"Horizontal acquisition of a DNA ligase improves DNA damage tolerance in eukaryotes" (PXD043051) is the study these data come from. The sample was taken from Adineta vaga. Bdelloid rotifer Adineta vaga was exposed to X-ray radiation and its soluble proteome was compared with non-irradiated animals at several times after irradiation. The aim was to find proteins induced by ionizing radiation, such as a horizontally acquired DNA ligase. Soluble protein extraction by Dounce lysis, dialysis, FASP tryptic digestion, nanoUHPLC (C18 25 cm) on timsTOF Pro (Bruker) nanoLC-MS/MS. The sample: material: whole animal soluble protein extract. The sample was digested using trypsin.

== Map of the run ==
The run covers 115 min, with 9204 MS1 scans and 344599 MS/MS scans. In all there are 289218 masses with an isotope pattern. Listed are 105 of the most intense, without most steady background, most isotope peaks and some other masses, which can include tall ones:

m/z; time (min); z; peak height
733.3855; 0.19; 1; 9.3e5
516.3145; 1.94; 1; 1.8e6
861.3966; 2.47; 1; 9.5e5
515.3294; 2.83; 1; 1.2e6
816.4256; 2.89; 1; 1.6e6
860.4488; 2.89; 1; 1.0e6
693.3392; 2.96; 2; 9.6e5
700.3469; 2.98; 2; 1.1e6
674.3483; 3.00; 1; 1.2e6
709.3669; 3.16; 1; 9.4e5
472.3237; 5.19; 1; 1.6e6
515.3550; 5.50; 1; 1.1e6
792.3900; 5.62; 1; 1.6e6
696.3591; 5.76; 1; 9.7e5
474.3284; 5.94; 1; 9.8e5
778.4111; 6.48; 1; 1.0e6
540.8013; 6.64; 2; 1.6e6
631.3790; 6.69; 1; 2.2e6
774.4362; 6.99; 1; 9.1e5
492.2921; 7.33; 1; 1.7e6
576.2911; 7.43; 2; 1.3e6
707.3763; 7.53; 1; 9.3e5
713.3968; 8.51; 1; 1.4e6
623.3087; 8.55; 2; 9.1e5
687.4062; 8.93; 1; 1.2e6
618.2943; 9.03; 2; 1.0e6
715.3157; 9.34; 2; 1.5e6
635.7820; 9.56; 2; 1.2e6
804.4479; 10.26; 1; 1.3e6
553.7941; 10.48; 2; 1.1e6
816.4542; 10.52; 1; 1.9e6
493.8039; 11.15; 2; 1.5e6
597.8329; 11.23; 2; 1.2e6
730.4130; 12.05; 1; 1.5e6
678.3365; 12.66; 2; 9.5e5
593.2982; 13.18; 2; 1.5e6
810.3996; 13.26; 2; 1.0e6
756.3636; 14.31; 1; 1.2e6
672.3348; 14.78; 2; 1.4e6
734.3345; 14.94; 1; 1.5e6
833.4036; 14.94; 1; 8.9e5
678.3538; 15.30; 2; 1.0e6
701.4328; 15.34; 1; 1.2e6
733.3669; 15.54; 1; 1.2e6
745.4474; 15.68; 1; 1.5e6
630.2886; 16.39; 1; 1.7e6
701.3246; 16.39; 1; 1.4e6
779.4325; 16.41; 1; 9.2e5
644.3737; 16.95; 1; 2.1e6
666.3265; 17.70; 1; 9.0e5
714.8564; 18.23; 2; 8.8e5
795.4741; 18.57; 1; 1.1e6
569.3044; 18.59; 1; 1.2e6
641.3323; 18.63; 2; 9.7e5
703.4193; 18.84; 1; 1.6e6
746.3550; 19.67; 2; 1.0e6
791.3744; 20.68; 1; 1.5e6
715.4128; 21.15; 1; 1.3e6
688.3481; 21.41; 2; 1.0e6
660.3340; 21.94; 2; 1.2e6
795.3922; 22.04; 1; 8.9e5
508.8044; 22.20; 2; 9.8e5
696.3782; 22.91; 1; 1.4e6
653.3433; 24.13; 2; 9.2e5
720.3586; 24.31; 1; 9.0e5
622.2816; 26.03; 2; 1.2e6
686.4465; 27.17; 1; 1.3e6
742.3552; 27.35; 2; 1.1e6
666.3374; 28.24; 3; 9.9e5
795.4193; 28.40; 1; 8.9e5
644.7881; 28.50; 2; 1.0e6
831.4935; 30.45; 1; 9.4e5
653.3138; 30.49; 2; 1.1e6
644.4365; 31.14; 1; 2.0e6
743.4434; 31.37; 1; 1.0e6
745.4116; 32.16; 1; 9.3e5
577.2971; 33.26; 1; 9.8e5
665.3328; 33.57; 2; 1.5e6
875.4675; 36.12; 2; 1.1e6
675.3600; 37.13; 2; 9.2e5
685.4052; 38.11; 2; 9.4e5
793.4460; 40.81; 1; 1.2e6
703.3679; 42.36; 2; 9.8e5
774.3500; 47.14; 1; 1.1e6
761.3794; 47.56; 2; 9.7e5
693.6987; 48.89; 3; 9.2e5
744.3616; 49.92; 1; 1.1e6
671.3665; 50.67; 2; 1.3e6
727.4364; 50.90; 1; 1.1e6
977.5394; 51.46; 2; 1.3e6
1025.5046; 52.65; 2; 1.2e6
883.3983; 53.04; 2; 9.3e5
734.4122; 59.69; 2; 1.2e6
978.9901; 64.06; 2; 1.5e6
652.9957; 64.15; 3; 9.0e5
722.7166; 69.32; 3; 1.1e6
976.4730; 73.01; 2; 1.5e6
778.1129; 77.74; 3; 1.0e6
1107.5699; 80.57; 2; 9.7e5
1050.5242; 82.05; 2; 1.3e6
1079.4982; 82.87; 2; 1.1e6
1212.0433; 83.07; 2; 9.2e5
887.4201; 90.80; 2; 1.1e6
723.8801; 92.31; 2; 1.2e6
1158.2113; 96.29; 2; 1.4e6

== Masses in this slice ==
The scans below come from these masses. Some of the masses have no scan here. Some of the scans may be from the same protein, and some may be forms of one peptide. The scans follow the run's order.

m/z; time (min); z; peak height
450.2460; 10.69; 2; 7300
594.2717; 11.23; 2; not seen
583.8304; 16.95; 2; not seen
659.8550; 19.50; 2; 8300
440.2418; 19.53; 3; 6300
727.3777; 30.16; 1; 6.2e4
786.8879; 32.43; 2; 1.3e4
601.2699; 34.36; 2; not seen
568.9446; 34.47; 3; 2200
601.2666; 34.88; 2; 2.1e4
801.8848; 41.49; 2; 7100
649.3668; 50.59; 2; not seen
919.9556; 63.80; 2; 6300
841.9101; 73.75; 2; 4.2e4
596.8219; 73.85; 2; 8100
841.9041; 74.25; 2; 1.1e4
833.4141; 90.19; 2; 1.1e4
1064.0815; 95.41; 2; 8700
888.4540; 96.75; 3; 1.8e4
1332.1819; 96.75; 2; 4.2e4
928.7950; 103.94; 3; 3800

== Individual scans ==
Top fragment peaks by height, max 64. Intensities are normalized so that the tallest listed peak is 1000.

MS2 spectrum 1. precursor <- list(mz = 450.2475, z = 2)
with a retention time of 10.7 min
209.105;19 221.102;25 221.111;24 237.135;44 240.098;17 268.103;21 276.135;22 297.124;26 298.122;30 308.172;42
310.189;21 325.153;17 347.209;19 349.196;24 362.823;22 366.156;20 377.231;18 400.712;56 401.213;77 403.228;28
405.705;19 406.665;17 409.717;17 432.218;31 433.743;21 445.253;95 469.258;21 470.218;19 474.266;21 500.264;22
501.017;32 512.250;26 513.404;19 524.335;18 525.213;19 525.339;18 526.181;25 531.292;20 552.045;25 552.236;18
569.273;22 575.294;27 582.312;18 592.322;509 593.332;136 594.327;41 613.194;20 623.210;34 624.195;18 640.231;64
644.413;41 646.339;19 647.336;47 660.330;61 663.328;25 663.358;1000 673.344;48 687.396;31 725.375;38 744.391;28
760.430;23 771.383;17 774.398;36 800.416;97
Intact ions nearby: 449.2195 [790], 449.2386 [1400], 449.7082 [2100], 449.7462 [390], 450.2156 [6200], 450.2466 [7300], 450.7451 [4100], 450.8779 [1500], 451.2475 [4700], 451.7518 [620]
Peak annotations: 209.105 is int HA, 237.135 is b2+, 276.135 is int AFG, 308.172 is b3+, 400.712 is y7++, 445.253 is y4+, 575.294 is y5-NH3+, 592.322 is y5+, 663.358 is y6+, 725.375 is b7+, 800.416 is y7+
Leading candidate: VHAFGVNR [98%]

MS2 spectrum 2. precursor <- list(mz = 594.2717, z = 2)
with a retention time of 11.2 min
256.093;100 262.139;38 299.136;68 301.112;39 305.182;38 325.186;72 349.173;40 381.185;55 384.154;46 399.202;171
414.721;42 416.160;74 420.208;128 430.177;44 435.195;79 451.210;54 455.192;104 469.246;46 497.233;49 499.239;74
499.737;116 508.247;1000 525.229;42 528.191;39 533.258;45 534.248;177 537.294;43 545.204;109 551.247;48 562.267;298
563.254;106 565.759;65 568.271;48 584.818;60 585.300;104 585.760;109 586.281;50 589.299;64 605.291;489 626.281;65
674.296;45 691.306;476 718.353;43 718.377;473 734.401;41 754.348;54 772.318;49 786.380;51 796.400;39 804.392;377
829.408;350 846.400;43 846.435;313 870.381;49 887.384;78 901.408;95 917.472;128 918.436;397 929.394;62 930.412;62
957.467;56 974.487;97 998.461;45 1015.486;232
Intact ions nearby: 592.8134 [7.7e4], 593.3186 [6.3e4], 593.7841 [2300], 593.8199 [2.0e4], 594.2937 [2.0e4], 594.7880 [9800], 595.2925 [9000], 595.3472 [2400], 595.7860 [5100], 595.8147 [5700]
Peak annotations: 262.139 is y2+, 325.186 is int PNL, 381.185 is y3-H2O+, 384.154 is b4+, 399.202 is y3+, 416.160 is int YHD, 451.210 is y7-NH3++, 455.192 is b8-NH3++, 497.233 is b5+, 499.239 is y8-H2O++, 499.737 is y8-NH3++, 508.247 is y8++, 545.204 is int EYHD, 562.267 is y4+, 565.759 is y9++, 585.760 is parent-NH3++, 626.281 is b6+, 691.306 is y5+, 772.318 is b7-NH3+, 786.380 is y6-H2O+, 804.392 is y6+, 901.408 is y7-NH3+, 918.436 is y7+, 998.461 is y8-NH3+, 1015.486 is y8+
Leading candidate: GDPNLEYHDK [99%]

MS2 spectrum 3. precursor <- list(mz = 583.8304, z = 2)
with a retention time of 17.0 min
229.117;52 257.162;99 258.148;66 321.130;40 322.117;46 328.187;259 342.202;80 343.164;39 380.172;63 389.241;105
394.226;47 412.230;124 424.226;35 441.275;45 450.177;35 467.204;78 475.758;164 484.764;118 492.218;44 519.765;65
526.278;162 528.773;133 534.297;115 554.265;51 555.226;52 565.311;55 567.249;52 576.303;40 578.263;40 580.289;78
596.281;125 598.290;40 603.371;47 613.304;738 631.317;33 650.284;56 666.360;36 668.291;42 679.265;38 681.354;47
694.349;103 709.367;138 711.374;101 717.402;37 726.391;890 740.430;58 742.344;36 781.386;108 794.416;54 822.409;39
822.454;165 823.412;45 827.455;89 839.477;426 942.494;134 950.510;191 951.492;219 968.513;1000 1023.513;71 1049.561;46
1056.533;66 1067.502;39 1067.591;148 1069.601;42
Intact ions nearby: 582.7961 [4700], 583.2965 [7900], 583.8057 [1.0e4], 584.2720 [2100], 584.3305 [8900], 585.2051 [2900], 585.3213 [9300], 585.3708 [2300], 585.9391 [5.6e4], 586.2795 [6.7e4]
Peak annotations: 229.117 is int VE, 257.162 is y2-H2O+, 258.148 is y2-NH3+, 328.187 is b3+, 342.202 is int VEL, 412.230 is y3+, 441.275 is b4+, 467.204 is int SNHQ, 475.758 is y8-H2O++, 484.764 is y8++, 526.278 is y4+, 534.297 is y9++, 596.281 is y5-NH3+, 613.304 is y5+, 709.367 is y6-NH3+, 726.391 is y6+, 822.454 is y7-NH3+, 839.477 is y7+, 950.510 is y8-H2O+, 951.492 is y8-NH3+, 968.513 is y8+, 1049.561 is y9-H2O+, 1067.591 is y9+
Leading candidate: VVELISNHQK [99%]

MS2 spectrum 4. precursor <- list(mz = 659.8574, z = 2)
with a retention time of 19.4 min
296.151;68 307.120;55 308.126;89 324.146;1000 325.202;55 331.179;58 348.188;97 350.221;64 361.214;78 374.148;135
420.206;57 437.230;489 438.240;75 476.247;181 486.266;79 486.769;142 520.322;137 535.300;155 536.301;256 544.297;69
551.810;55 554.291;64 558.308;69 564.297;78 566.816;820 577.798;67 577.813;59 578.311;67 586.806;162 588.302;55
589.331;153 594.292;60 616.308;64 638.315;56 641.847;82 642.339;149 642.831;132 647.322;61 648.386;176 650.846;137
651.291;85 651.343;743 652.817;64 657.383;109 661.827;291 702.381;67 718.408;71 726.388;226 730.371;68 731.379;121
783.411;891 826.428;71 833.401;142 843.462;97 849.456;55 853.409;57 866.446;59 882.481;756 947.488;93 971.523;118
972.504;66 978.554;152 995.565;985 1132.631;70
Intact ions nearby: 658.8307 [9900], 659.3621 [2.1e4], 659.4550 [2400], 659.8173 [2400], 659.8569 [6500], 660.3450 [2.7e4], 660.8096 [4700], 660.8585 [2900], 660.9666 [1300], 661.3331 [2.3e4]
Peak annotations: 296.151 is a2+, 324.146 is b2+, 348.188 is y3+, 350.221 is int HLV, 437.230 is b3+, 476.247 is y4+, 486.266 is b8++, 536.301 is b4+, 558.308 is y10-NH3++, 566.816 is y10++, 577.798 is b10-H2O++, 586.806 is b10++, 589.331 is y5+, 650.846 is parent-H2O++, 651.343 is parent-NH3++, 726.388 is y6+, 783.411 is y7+, 843.462 is b7+, 882.481 is y8+, 971.523 is b8+, 995.565 is y9+, 1132.631 is y10+
Leading candidate: WHLVGHLQSNK [99%]

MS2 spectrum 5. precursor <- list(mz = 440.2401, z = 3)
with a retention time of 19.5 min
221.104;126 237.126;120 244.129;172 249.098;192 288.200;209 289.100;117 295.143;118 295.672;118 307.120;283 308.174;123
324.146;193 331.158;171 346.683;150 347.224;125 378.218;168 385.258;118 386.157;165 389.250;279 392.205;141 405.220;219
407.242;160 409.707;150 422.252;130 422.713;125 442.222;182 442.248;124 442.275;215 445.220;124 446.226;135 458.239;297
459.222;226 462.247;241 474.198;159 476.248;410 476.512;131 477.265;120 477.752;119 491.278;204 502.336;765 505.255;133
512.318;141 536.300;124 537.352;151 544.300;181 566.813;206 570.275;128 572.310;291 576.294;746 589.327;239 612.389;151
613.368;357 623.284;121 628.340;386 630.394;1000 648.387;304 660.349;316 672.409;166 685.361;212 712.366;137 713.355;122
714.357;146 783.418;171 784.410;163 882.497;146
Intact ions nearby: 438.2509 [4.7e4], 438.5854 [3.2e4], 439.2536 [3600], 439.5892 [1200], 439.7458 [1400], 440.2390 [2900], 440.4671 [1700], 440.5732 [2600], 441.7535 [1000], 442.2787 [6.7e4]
Same neutral mass as scan 4, at another charge and at about the same time. Recurring here: scan 4's b2+, b4+, y4+, y5+, y7+, y8+ and y10++.
Peak annotations: 244.129 is y2-NH3+, 308.174 is int GHL, 324.146 is b2+, 331.158 is y3-NH3+, 392.205 is y7++, 407.242 is int HLVG, 458.239 is y4-H2O+, 459.222 is y4-NH3+, 476.248 is y4+, 477.265 is b8-H2O++, 477.752 is b8-NH3++, 536.300 is b4+, 566.813 is y10++, 572.310 is y5-NH3+, 589.327 is y5+, 712.366 is b6-H2O+, 783.418 is y7+, 882.497 is y8+
Leading candidate: WHLVGHLQSNK [99%]

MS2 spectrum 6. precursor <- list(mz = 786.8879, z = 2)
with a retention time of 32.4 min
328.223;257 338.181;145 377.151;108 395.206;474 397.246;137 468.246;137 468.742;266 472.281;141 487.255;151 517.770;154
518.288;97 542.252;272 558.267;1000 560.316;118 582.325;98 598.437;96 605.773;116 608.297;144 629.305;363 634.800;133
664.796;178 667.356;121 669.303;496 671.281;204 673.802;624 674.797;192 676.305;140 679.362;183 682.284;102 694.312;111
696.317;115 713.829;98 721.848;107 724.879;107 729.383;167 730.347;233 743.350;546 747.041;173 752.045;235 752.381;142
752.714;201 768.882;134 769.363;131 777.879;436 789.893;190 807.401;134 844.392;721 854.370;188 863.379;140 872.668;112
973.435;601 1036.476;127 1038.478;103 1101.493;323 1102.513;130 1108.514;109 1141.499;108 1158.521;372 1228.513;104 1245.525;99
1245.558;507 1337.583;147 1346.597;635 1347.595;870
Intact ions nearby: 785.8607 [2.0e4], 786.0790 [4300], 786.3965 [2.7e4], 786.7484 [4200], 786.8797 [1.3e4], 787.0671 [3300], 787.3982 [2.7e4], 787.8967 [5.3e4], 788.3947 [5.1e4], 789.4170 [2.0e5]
Peak annotations: 328.223 is b3+, 395.206 is y3+, 397.246 is b4-H2O+, 472.281 is b5+, 542.252 is y9-H2O++, 558.267 is y4+, 582.325 is b6-H2O+, 629.305 is y5+, 664.796 is y12-H2O++, 673.802 is y12++, 729.383 is b7+, 730.347 is y13++, 743.350 is y6+, 777.879 is parent-H2O++, 844.392 is y7+, 973.435 is y8+, 1101.493 is y9+, 1141.499 is y10-NH3+, 1158.521 is y10+, 1228.513 is y11-NH3+, 1245.558 is y11+, 1346.597 is y12+, 1347.595 is y12+ iso1
Leading candidate: ILTSGQETNAYYGR [99%]

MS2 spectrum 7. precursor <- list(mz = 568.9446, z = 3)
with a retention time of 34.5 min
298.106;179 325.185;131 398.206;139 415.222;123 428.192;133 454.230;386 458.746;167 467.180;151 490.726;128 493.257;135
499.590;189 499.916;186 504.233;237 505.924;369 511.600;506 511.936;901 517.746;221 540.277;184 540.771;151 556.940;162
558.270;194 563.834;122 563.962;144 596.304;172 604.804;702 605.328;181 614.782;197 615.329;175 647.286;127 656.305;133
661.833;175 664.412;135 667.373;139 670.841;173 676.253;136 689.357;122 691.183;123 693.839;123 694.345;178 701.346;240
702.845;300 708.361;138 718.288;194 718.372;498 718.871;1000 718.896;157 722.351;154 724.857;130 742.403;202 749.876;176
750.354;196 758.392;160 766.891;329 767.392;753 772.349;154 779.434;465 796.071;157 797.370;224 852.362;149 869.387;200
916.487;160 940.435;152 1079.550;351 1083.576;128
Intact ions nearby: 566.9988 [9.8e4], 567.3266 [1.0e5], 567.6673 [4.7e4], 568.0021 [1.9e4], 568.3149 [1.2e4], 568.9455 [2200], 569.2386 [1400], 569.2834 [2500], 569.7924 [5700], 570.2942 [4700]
Relative to scan 2, the neutral mass is about 517.28 Da heavier. Shifted by that mass, divided by the ion's charge: scan 2's y2+ to 779.434 (y6+ here), y3+ to 916.487 (y7+ here), y4+ to 1079.550 (y8+ here), y8++ to 766.891 (y12++ here).
Peak annotations: 325.185 is int PNL, 454.230 is int PNLE, 458.746 is y7++, 511.600 is y12+++, 511.936 is y12+++ iso1, 540.277 is y8++, 604.804 is y9++, 664.412 is y5+, 718.372 is y11++, 758.392 is y12-NH3++, 766.891 is y12++, 779.434 is y6+, 916.487 is y7+, 1079.550 is y8+
Leading candidate: GDPNLEYHDKIFEK [99%]

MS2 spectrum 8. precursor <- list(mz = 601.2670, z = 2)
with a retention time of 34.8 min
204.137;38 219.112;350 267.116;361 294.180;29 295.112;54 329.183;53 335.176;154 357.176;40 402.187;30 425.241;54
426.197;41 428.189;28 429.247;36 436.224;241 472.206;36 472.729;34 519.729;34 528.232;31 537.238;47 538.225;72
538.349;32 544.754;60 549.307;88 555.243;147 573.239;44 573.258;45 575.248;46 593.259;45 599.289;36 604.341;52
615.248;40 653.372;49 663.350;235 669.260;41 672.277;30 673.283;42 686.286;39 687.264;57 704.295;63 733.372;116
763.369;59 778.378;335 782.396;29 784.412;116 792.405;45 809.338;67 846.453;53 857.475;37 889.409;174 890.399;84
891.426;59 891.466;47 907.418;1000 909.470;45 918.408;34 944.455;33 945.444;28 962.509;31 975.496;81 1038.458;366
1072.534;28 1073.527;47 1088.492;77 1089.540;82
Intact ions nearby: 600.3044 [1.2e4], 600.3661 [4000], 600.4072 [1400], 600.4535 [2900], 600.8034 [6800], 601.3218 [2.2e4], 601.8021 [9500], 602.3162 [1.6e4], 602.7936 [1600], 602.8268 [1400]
Peak annotations: 204.137 is y2+, 267.116 is a2+, 295.112 is b2+, 329.183 is int NLT, 335.176 is y3+, 436.224 is y4+, 472.206 is int EDNL, 519.729 is y9++, 549.307 is y5+, 663.350 is y6+, 778.378 is y7+, 889.409 is y8-H2O+, 890.399 is y8-NH3+, 907.418 is y8+, 1038.458 is y9+
Leading candidate: YMEDNLTMGK [99%]

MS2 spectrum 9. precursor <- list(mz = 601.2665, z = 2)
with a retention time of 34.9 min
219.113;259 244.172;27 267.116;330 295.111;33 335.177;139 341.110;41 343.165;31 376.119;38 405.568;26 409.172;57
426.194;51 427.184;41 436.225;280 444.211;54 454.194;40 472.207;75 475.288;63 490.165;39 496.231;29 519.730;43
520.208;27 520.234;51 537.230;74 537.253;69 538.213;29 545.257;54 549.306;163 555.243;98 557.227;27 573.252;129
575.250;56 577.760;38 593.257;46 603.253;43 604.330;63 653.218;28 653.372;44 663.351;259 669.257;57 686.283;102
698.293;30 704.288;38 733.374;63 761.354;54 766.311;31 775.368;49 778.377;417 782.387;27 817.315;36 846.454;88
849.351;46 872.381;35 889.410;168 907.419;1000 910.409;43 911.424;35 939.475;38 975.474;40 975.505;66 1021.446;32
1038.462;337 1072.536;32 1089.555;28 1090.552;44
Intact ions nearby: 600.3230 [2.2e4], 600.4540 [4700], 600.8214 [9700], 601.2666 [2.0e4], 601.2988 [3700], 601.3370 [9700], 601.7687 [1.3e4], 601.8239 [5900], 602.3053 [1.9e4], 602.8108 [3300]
The same precursor as scan 8 and at about the same time. Shared peaks include that scan's y3+, y4+, y5+, y6+, y7+, y8+, y9+ and y9++.
Peak annotations: 267.116 is a2+, 295.111 is b2+, 335.177 is y3+, 376.119 is int MED, 436.225 is y4+, 444.211 is int DNLT, 472.207 is int EDNL, 490.165 is int MEDN, 519.730 is y9++, 520.234 is y9++ iso1, 549.306 is y5+, 653.218 is b5+, 663.351 is y6+, 761.354 is y7-NH3+, 766.311 is b6+, 778.377 is y7+, 849.351 is b7-H2O+, 889.410 is y8-H2O+, 907.419 is y8+, 1038.462 is y9+
Leading candidate: YMEDNLTMGK [99%]

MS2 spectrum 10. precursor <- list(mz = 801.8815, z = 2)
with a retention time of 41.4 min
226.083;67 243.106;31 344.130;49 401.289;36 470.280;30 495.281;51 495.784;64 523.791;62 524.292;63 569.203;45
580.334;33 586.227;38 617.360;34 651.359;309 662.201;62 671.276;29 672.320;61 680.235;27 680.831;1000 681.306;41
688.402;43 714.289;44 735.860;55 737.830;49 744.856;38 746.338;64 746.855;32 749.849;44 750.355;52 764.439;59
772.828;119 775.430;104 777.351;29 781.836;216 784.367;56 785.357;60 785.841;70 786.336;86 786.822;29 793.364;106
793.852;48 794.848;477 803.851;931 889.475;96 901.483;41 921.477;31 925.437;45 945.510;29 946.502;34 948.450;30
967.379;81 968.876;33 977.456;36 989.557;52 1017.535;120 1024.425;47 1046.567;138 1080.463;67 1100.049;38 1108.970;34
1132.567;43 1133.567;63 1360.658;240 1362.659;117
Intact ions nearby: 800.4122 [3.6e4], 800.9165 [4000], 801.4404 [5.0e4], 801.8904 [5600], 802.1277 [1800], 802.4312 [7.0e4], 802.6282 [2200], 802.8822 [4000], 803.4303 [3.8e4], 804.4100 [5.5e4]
Peak annotations: 226.083 is b2-NH3+, 243.106 is b2+, 344.130 is int PMD, 401.289 is y3+, 569.203 is b5-NH3+, 586.227 is b5+, 617.360 is y5+, 672.320 is y12-NH3++, 680.831 is y12++, 688.402 is y6+, 714.289 is b6+, 735.860 is y13-H2O++, 744.856 is y13++, 775.430 is y7+, 793.364 is parent-NH3++, 889.475 is y8+, 1017.535 is y9+, 1132.567 is y10+, 1360.658 is y12+
Leading candidate: NQPMDQNSATDLIR [99%]

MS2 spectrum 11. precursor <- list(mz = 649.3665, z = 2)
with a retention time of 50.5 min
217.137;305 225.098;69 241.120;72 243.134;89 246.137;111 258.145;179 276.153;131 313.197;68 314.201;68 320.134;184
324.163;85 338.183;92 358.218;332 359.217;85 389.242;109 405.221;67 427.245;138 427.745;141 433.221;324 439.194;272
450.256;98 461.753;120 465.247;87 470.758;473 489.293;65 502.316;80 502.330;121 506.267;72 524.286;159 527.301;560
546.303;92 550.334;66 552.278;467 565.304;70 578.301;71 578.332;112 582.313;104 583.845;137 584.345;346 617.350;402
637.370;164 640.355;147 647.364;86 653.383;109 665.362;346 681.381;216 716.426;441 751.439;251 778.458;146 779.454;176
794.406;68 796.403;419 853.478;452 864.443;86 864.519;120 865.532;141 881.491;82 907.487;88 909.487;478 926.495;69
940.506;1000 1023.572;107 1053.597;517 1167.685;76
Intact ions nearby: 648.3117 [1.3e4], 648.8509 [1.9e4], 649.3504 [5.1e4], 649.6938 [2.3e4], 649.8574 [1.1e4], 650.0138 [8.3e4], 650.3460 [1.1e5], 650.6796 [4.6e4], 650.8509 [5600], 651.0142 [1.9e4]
Peak annotations: 217.137 is a2+, 225.098 is int SH, 243.134 is int IE, 258.145 is y2-H2O+, 276.153 is y2+, 338.183 is int LSH, 358.218 is b3+, 389.242 is y3+, 427.245 is y7++, 427.745 is y7++ iso1, 439.194 is int SHVD, 461.753 is y8-H2O++, 465.247 is int HVDL, 470.758 is y8++, 502.330 is y4+, 527.301 is y9++, 582.313 is b5+, 583.845 is y10++, 617.350 is y5+, 640.355 is parent-H2O++, 653.383 is a6+, 681.381 is b6+, 716.426 is y6+, 796.403 is b7+, 853.478 is y7+, 881.491 is a8+, 909.487 is b8+, 940.506 is y8+, 1053.597 is y9+
Leading candidate: MLLSHVDLIEK [99%]

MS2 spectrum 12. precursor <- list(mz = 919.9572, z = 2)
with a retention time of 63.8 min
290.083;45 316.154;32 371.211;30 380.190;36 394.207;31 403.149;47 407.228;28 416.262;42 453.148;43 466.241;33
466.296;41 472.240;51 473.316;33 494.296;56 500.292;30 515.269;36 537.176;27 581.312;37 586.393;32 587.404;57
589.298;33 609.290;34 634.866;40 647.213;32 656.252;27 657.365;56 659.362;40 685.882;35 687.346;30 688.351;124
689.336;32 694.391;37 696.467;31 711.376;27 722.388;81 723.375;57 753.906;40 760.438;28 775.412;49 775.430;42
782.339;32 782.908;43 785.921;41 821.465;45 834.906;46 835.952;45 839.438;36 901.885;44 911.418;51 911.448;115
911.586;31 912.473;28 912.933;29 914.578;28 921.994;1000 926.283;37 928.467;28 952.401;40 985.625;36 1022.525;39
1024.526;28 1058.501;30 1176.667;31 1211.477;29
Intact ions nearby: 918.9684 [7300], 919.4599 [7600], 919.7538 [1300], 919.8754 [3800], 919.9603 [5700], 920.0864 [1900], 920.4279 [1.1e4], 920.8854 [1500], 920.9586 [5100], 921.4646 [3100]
Peak annotations: 290.083 is b2+, 453.148 is b3+, 473.316 is y4+, 586.393 is y5+, 775.412 is y14++, 911.448 is parent-NH3++
Leading candidate: C(cam)EYTEGDALDVLGLKR [90%]

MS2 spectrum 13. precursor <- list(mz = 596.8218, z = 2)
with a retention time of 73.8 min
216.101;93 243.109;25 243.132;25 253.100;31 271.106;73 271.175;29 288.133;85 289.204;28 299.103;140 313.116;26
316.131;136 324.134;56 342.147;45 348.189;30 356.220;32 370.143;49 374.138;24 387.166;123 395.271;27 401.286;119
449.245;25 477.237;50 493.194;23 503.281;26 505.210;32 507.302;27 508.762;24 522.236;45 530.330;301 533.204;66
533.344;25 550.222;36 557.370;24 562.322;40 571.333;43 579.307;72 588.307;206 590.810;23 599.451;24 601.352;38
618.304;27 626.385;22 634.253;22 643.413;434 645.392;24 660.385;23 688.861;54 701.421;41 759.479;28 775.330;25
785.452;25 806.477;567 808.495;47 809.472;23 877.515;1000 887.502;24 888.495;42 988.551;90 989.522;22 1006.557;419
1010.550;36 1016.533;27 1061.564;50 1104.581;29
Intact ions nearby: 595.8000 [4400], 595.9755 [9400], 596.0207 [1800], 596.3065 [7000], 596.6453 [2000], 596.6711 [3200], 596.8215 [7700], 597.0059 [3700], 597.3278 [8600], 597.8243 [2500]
Peak annotations: 243.132 is int IE, 271.175 is y2-NH3+, 288.133 is a2+, 316.131 is b2+, 348.189 is int AYI, 356.220 is int IEL, 387.166 is b3+, 401.286 is y3+, 477.237 is int EAYI, 530.330 is y4+, 588.307 is parent-NH3++, 626.385 is y5-NH3+, 643.413 is y5+, 806.477 is y6+, 877.515 is y7+, 988.551 is y8-H2O+, 989.522 is y8-NH3+, 1006.557 is y8+
Leading candidate: WEAYIELLR [99%]

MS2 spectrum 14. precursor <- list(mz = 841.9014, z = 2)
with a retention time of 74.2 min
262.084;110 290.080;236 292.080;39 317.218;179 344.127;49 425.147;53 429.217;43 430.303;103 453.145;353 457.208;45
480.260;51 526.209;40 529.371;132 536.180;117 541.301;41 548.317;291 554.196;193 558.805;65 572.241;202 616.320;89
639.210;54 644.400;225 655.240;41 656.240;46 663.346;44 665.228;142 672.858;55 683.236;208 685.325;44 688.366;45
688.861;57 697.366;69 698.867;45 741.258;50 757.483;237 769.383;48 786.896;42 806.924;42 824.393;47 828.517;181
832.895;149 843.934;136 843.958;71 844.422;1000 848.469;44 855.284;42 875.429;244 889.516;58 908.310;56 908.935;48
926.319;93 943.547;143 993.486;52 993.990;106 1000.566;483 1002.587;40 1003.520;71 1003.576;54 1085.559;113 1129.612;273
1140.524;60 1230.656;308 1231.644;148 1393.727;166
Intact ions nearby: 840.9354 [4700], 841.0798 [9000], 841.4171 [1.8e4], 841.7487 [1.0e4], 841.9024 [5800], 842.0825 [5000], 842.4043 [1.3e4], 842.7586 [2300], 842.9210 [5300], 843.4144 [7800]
Compared with scan 12, this peptide measures about 156.11 Da lighter. The peaks in common include scan 12's b2+ and b3+. Moved by the same mass, divided by the ion's charge: that scan's y14++ to 697.366 (y13++ here).
Peak annotations: 262.084 is a2+, 290.080 is b2+, 317.218 is y3+, 425.147 is a3+, 430.303 is y4+, 453.145 is b3+, 529.371 is y5+, 536.180 is b4-H2O+, 554.196 is b4+, 644.400 is y6+, 655.240 is a5+, 665.228 is b5-H2O+, 683.236 is b5+, 688.366 is y13-H2O++, 688.861 is y13-H2O++ iso1, 697.366 is y13++, 757.483 is y7+, 828.517 is y8+, 832.895 is parent-H2O++, 855.284 is b7+, 908.310 is b8-H2O+, 926.319 is b8+, 943.547 is y9+, 1000.566 is y10+, 1129.612 is y11+, 1230.656 is y12+, 1393.727 is y13+
Leading candidate: C(cam)EYTEGDALDVLGLK [99%]

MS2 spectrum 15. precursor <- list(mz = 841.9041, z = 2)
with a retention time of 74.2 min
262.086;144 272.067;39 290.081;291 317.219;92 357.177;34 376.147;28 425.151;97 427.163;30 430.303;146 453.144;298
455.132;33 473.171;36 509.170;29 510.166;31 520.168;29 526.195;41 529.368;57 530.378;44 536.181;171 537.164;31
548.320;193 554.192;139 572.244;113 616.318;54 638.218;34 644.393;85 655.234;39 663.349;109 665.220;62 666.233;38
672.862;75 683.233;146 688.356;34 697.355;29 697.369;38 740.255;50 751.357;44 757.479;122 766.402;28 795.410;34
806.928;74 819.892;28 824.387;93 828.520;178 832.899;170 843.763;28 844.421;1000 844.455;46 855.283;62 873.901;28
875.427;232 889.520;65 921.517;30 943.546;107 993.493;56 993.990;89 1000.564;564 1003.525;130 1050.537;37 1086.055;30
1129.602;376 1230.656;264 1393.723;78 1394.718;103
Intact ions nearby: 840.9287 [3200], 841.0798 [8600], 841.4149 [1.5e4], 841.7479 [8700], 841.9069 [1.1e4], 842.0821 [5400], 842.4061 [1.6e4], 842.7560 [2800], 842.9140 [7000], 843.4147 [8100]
Same precursor as scan 14 and at about the same time. Shared peaks include scan 14's y7+, y8+, y9+, y10+, y11+, y12+, y13+ and y13++.
Peak annotations: 262.086 is a2+, 272.067 is b2-H2O+, 290.081 is b2+, 317.219 is y3+, 357.177 is int GDAL, 425.151 is a3+, 430.303 is y4+, 453.144 is b3+, 526.195 is a4+, 529.368 is y5+, 536.181 is b4-H2O+, 554.192 is b4+, 644.393 is y6+, 655.234 is a5+, 665.220 is b5-H2O+, 683.233 is b5+, 688.356 is y13-H2O++, 697.369 is y13++, 740.255 is b6+, 757.479 is y7+, 828.520 is y8+, 832.899 is parent-H2O++, 855.283 is b7+, 943.546 is y9+, 1000.564 is y10+, 1129.602 is y11+, 1230.656 is y12+, 1393.723 is y13+, 1394.718 is y13+ iso1
Leading candidate: C(cam)EYTEGDALDVLGLK [99%]

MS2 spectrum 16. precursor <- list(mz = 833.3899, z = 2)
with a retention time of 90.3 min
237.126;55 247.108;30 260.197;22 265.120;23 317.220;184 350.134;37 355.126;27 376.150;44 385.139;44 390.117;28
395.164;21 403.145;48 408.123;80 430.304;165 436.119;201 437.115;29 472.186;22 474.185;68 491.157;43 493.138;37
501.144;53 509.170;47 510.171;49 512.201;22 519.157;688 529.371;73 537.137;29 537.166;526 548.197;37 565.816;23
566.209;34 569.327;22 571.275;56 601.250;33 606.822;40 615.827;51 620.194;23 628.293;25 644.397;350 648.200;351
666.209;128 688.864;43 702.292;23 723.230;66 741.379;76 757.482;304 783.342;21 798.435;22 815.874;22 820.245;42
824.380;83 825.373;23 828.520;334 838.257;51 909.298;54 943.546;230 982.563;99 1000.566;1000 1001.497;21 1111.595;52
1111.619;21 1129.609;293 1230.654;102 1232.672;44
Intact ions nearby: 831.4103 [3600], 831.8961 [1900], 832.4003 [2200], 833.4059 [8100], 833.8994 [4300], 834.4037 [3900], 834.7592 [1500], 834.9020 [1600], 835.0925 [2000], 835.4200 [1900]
Against scan 14, this peptide measures about 17.02 Da lighter. Recurring here: scan 14's y5+, y6+, y7+, y8+, y9+, y10+, y11+ and y12+. Moved by the same mass: that scan's b3+ to 436.119, b4+ to 537.166, b5+ to 666.209, b7+ to 838.257, b8+ to 909.298.
Peak annotations: 247.108 is int YT-H2O, 260.197 is y2+, 265.120 is int YT, 317.220 is y3+, 403.145 is int TEGD, 408.123 is a3+, 430.304 is y4+, 436.119 is b3+, 509.170 is a4+, 519.157 is b4-H2O+, 529.371 is y5+, 537.166 is b4+, 606.822 is y12-H2O++, 615.827 is y12++, 644.397 is y6+, 648.200 is b5-H2O+, 666.209 is b5+, 723.230 is b6+, 757.482 is y7+, 820.245 is b7-H2O+, 824.380 is parent-H2O++, 828.520 is y8+, 838.257 is b7+, 909.298 is b8+, 943.546 is y9+, 982.563 is y10-H2O+, 1000.566 is y10+, 1111.595 is y11-H2O+, 1129.609 is y11+, 1230.654 is y12+
Leading candidate: C(pyrocam)EYTEGDALDVLGLK [70%]

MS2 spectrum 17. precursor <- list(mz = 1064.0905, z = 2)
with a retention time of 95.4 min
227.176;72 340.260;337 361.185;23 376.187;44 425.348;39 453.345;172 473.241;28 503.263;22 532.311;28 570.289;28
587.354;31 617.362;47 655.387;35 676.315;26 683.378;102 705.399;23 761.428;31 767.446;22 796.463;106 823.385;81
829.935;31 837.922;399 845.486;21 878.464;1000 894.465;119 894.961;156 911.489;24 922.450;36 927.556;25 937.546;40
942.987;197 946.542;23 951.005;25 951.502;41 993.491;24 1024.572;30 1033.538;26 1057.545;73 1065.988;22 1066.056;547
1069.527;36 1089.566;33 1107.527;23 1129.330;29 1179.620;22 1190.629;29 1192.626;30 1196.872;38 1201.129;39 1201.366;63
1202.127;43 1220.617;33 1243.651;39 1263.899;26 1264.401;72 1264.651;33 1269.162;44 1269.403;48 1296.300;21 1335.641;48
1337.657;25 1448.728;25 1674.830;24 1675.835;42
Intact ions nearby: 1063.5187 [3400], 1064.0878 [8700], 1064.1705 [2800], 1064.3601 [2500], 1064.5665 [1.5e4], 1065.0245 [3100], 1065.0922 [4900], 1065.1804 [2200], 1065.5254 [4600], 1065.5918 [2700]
Peak annotations: 227.176 is b2+, 340.260 is b3+, 425.348 is a4+, 453.345 is b4+, 617.362 is y5+, 767.446 is b7+, 837.922 is y15++, 894.465 is y16++, 894.961 is y16++ iso1, 937.546 is b9+, 951.005 is y17++, 951.502 is y17++ iso1, 1190.629 is y10+, 1674.830 is y15+, 1675.835 is y15+ iso1
Leading candidate: IIILPGC(cam)GINMTNLESILR [90%]

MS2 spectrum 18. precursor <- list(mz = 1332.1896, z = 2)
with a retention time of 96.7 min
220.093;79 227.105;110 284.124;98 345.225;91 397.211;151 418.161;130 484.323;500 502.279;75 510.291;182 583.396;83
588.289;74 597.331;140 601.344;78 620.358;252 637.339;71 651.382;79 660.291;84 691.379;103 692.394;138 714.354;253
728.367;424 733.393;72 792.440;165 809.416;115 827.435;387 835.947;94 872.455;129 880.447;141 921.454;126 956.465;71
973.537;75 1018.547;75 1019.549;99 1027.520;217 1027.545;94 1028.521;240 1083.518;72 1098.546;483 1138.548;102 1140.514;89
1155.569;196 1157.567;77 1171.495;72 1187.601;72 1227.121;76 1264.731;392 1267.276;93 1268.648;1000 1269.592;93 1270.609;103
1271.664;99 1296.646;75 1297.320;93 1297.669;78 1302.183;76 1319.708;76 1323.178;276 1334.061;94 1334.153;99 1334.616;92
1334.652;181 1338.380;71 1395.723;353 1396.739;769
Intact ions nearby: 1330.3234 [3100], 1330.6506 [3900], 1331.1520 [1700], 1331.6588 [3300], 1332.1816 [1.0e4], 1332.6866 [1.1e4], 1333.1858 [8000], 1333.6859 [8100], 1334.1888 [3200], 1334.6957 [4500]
Peak annotations: none made
Leading candidate: no confident match

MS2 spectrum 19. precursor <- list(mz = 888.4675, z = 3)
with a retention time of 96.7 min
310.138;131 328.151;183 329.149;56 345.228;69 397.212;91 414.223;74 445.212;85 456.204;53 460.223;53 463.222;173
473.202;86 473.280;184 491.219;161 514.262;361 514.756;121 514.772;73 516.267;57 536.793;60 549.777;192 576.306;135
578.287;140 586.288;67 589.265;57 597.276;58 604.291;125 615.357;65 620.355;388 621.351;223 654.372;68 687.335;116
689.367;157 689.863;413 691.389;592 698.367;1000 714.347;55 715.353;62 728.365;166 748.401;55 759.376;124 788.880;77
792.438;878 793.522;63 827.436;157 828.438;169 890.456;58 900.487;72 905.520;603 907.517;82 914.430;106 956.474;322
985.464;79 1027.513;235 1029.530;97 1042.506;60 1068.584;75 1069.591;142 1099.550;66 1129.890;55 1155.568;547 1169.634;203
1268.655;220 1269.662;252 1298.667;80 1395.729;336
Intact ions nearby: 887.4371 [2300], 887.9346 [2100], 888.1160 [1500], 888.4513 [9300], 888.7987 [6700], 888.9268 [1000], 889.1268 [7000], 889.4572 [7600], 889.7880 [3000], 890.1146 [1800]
Peak annotations: none made
Leading candidate: not identified

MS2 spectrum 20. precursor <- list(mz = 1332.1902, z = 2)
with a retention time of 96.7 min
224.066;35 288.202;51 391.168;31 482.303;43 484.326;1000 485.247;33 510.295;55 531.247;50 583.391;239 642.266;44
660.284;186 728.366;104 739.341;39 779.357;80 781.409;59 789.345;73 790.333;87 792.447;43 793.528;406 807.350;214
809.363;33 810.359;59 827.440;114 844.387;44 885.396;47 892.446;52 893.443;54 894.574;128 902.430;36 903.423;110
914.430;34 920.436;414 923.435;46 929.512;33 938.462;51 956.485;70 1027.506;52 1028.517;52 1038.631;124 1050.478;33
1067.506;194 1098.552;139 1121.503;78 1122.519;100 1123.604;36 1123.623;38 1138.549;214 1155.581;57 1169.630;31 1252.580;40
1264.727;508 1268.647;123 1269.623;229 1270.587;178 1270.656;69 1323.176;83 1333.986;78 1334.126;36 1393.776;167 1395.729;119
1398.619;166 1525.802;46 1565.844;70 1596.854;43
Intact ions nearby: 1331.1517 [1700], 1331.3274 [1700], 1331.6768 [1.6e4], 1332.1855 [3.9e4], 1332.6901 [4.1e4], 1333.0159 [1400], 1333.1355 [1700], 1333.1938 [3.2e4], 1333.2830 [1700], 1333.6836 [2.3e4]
Peak annotations: none made
Leading candidate: no confident match

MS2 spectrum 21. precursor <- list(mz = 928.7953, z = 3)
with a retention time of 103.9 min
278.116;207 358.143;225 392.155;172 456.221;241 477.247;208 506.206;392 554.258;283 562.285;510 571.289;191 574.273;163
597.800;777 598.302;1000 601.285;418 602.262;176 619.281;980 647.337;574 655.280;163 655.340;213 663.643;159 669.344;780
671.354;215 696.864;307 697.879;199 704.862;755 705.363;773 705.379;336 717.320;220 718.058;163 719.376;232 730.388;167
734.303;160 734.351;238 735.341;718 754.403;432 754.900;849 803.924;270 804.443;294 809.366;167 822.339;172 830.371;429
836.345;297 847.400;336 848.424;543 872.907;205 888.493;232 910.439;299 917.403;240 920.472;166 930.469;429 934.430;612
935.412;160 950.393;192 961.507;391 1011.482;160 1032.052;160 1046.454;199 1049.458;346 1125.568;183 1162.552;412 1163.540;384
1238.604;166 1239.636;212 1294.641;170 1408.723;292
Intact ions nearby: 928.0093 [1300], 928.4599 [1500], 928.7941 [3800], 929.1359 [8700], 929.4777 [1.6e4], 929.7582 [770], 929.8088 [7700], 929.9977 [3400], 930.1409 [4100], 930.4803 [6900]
Peak annotations: 554.258 is b5-H2O+, 571.289 is y5+, 717.320 is b6-H2O+, 734.351 is y6+, 735.341 is b6+, 848.424 is b7+, 961.507 is b8+, 1238.604 is b10+, 1408.723 is b12+
Leading candidate: LTPMEYILYNVAVVESDIYNNNLP [90%]

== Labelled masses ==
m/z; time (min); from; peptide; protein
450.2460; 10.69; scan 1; VHAFGVNR; SH3 domain-containing protein (A0A813YAI0)
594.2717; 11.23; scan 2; GDPNLEYHDK; Uncharacterized protein (A0A814BFE6)
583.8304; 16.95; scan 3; VVELISNHQK; PPM-type phosphatase domain-containing protein (A0A815CY74)
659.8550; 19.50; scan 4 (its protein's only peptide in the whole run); WHLVGHLQSNK; Pyridoxal phosphate homeostasis protein (A0A816BZM1) (rests on one peptide)
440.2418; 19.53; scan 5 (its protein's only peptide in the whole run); WHLVGHLQSNK; Pyridoxal phosphate homeostasis protein (A0A816BZM1) (rests on one peptide)
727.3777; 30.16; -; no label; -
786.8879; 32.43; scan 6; ILTSGQETNAYYGR; PPM-type phosphatase domain-containing protein (A0A815CY74)
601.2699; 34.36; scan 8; YMEDNLTMGK; SH3 domain-containing protein (A0A813YAI0)
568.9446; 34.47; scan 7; GDPNLEYHDKIFEK; Uncharacterized protein (A0A814BFE6)
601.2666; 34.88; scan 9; YMEDNLTMGK; SH3 domain-containing protein (A0A813YAI0)
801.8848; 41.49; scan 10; NQPMDQNSATDLIR; PPM-type phosphatase domain-containing protein (A0A815CY74)
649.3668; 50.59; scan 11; MLLSHVDLIEK; DNA-directed RNA polymerases I, II, and III subunit RPABC5 (A0A814VU13)
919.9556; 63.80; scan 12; C(cam)EYTEGDALDVLGLKR; DNA-directed RNA polymerases I, II, and III subunit RPABC5 (A0A814VU13)
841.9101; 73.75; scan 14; C(cam)EYTEGDALDVLGLK; DNA-directed RNA polymerases I, II, and III subunit RPABC5 (A0A814VU13)
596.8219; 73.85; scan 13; WEAYIELLR; DNA-directed RNA polymerases I, II, and III subunit RPABC5 (A0A814VU13)
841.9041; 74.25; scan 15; C(cam)EYTEGDALDVLGLK; DNA-directed RNA polymerases I, II, and III subunit RPABC5 (A0A814VU13)
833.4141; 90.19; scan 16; C(pyrocam)EYTEGDALDVLGLK (uncertain); DNA-directed RNA polymerases I, II, and III subunit RPABC5 (A0A814VU13), if the peptide is right
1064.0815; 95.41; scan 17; IIILPGC(cam)GINMTNLESILR; PPM-type phosphatase domain-containing protein (A0A815CY74)
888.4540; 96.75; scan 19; no label; -
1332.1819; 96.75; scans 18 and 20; no label; -
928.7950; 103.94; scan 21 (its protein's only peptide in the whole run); LTPMEYILYNVAVVESDIYNNNLP; Tudor domain-containing protein (A0A815SSM1) (rests on one peptide)

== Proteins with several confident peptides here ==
- Scans 1, 8 and 9: 2 peptides of SH3 domain-containing protein (EDS130_LOCUS8810, A0A813YAI0, Adineta ricciae). These scans cover residues 40-47 and 322-331 of its 791 residues.
- Scans 2 and 7: 2 peptides of Uncharacterized protein (EDS130_LOCUS11042, A0A814BFE6, Adineta ricciae). These scans cover residues 30-43 of its 114 residues.
- Scans 3, 6, 10 and 17: 4 peptides of PPM-type phosphatase domain-containing protein (XAT740_LOCUS28278, A0A815CY74, Adineta ricciae). These scans cover residues 11-24, 38-56, 516-525 and 563-576 of its 628 residues.
- Scans 11, 12, 13, 14 and 15: 4 peptides of DNA-directed RNA polymerases I, II, and III subunit RPABC5 (IZO911_LOCUS28091, A0A814VU13, Adineta steineri). These scans cover residues 18-42 and 48-58 of its 67 residues. Scan 16 may belong here too.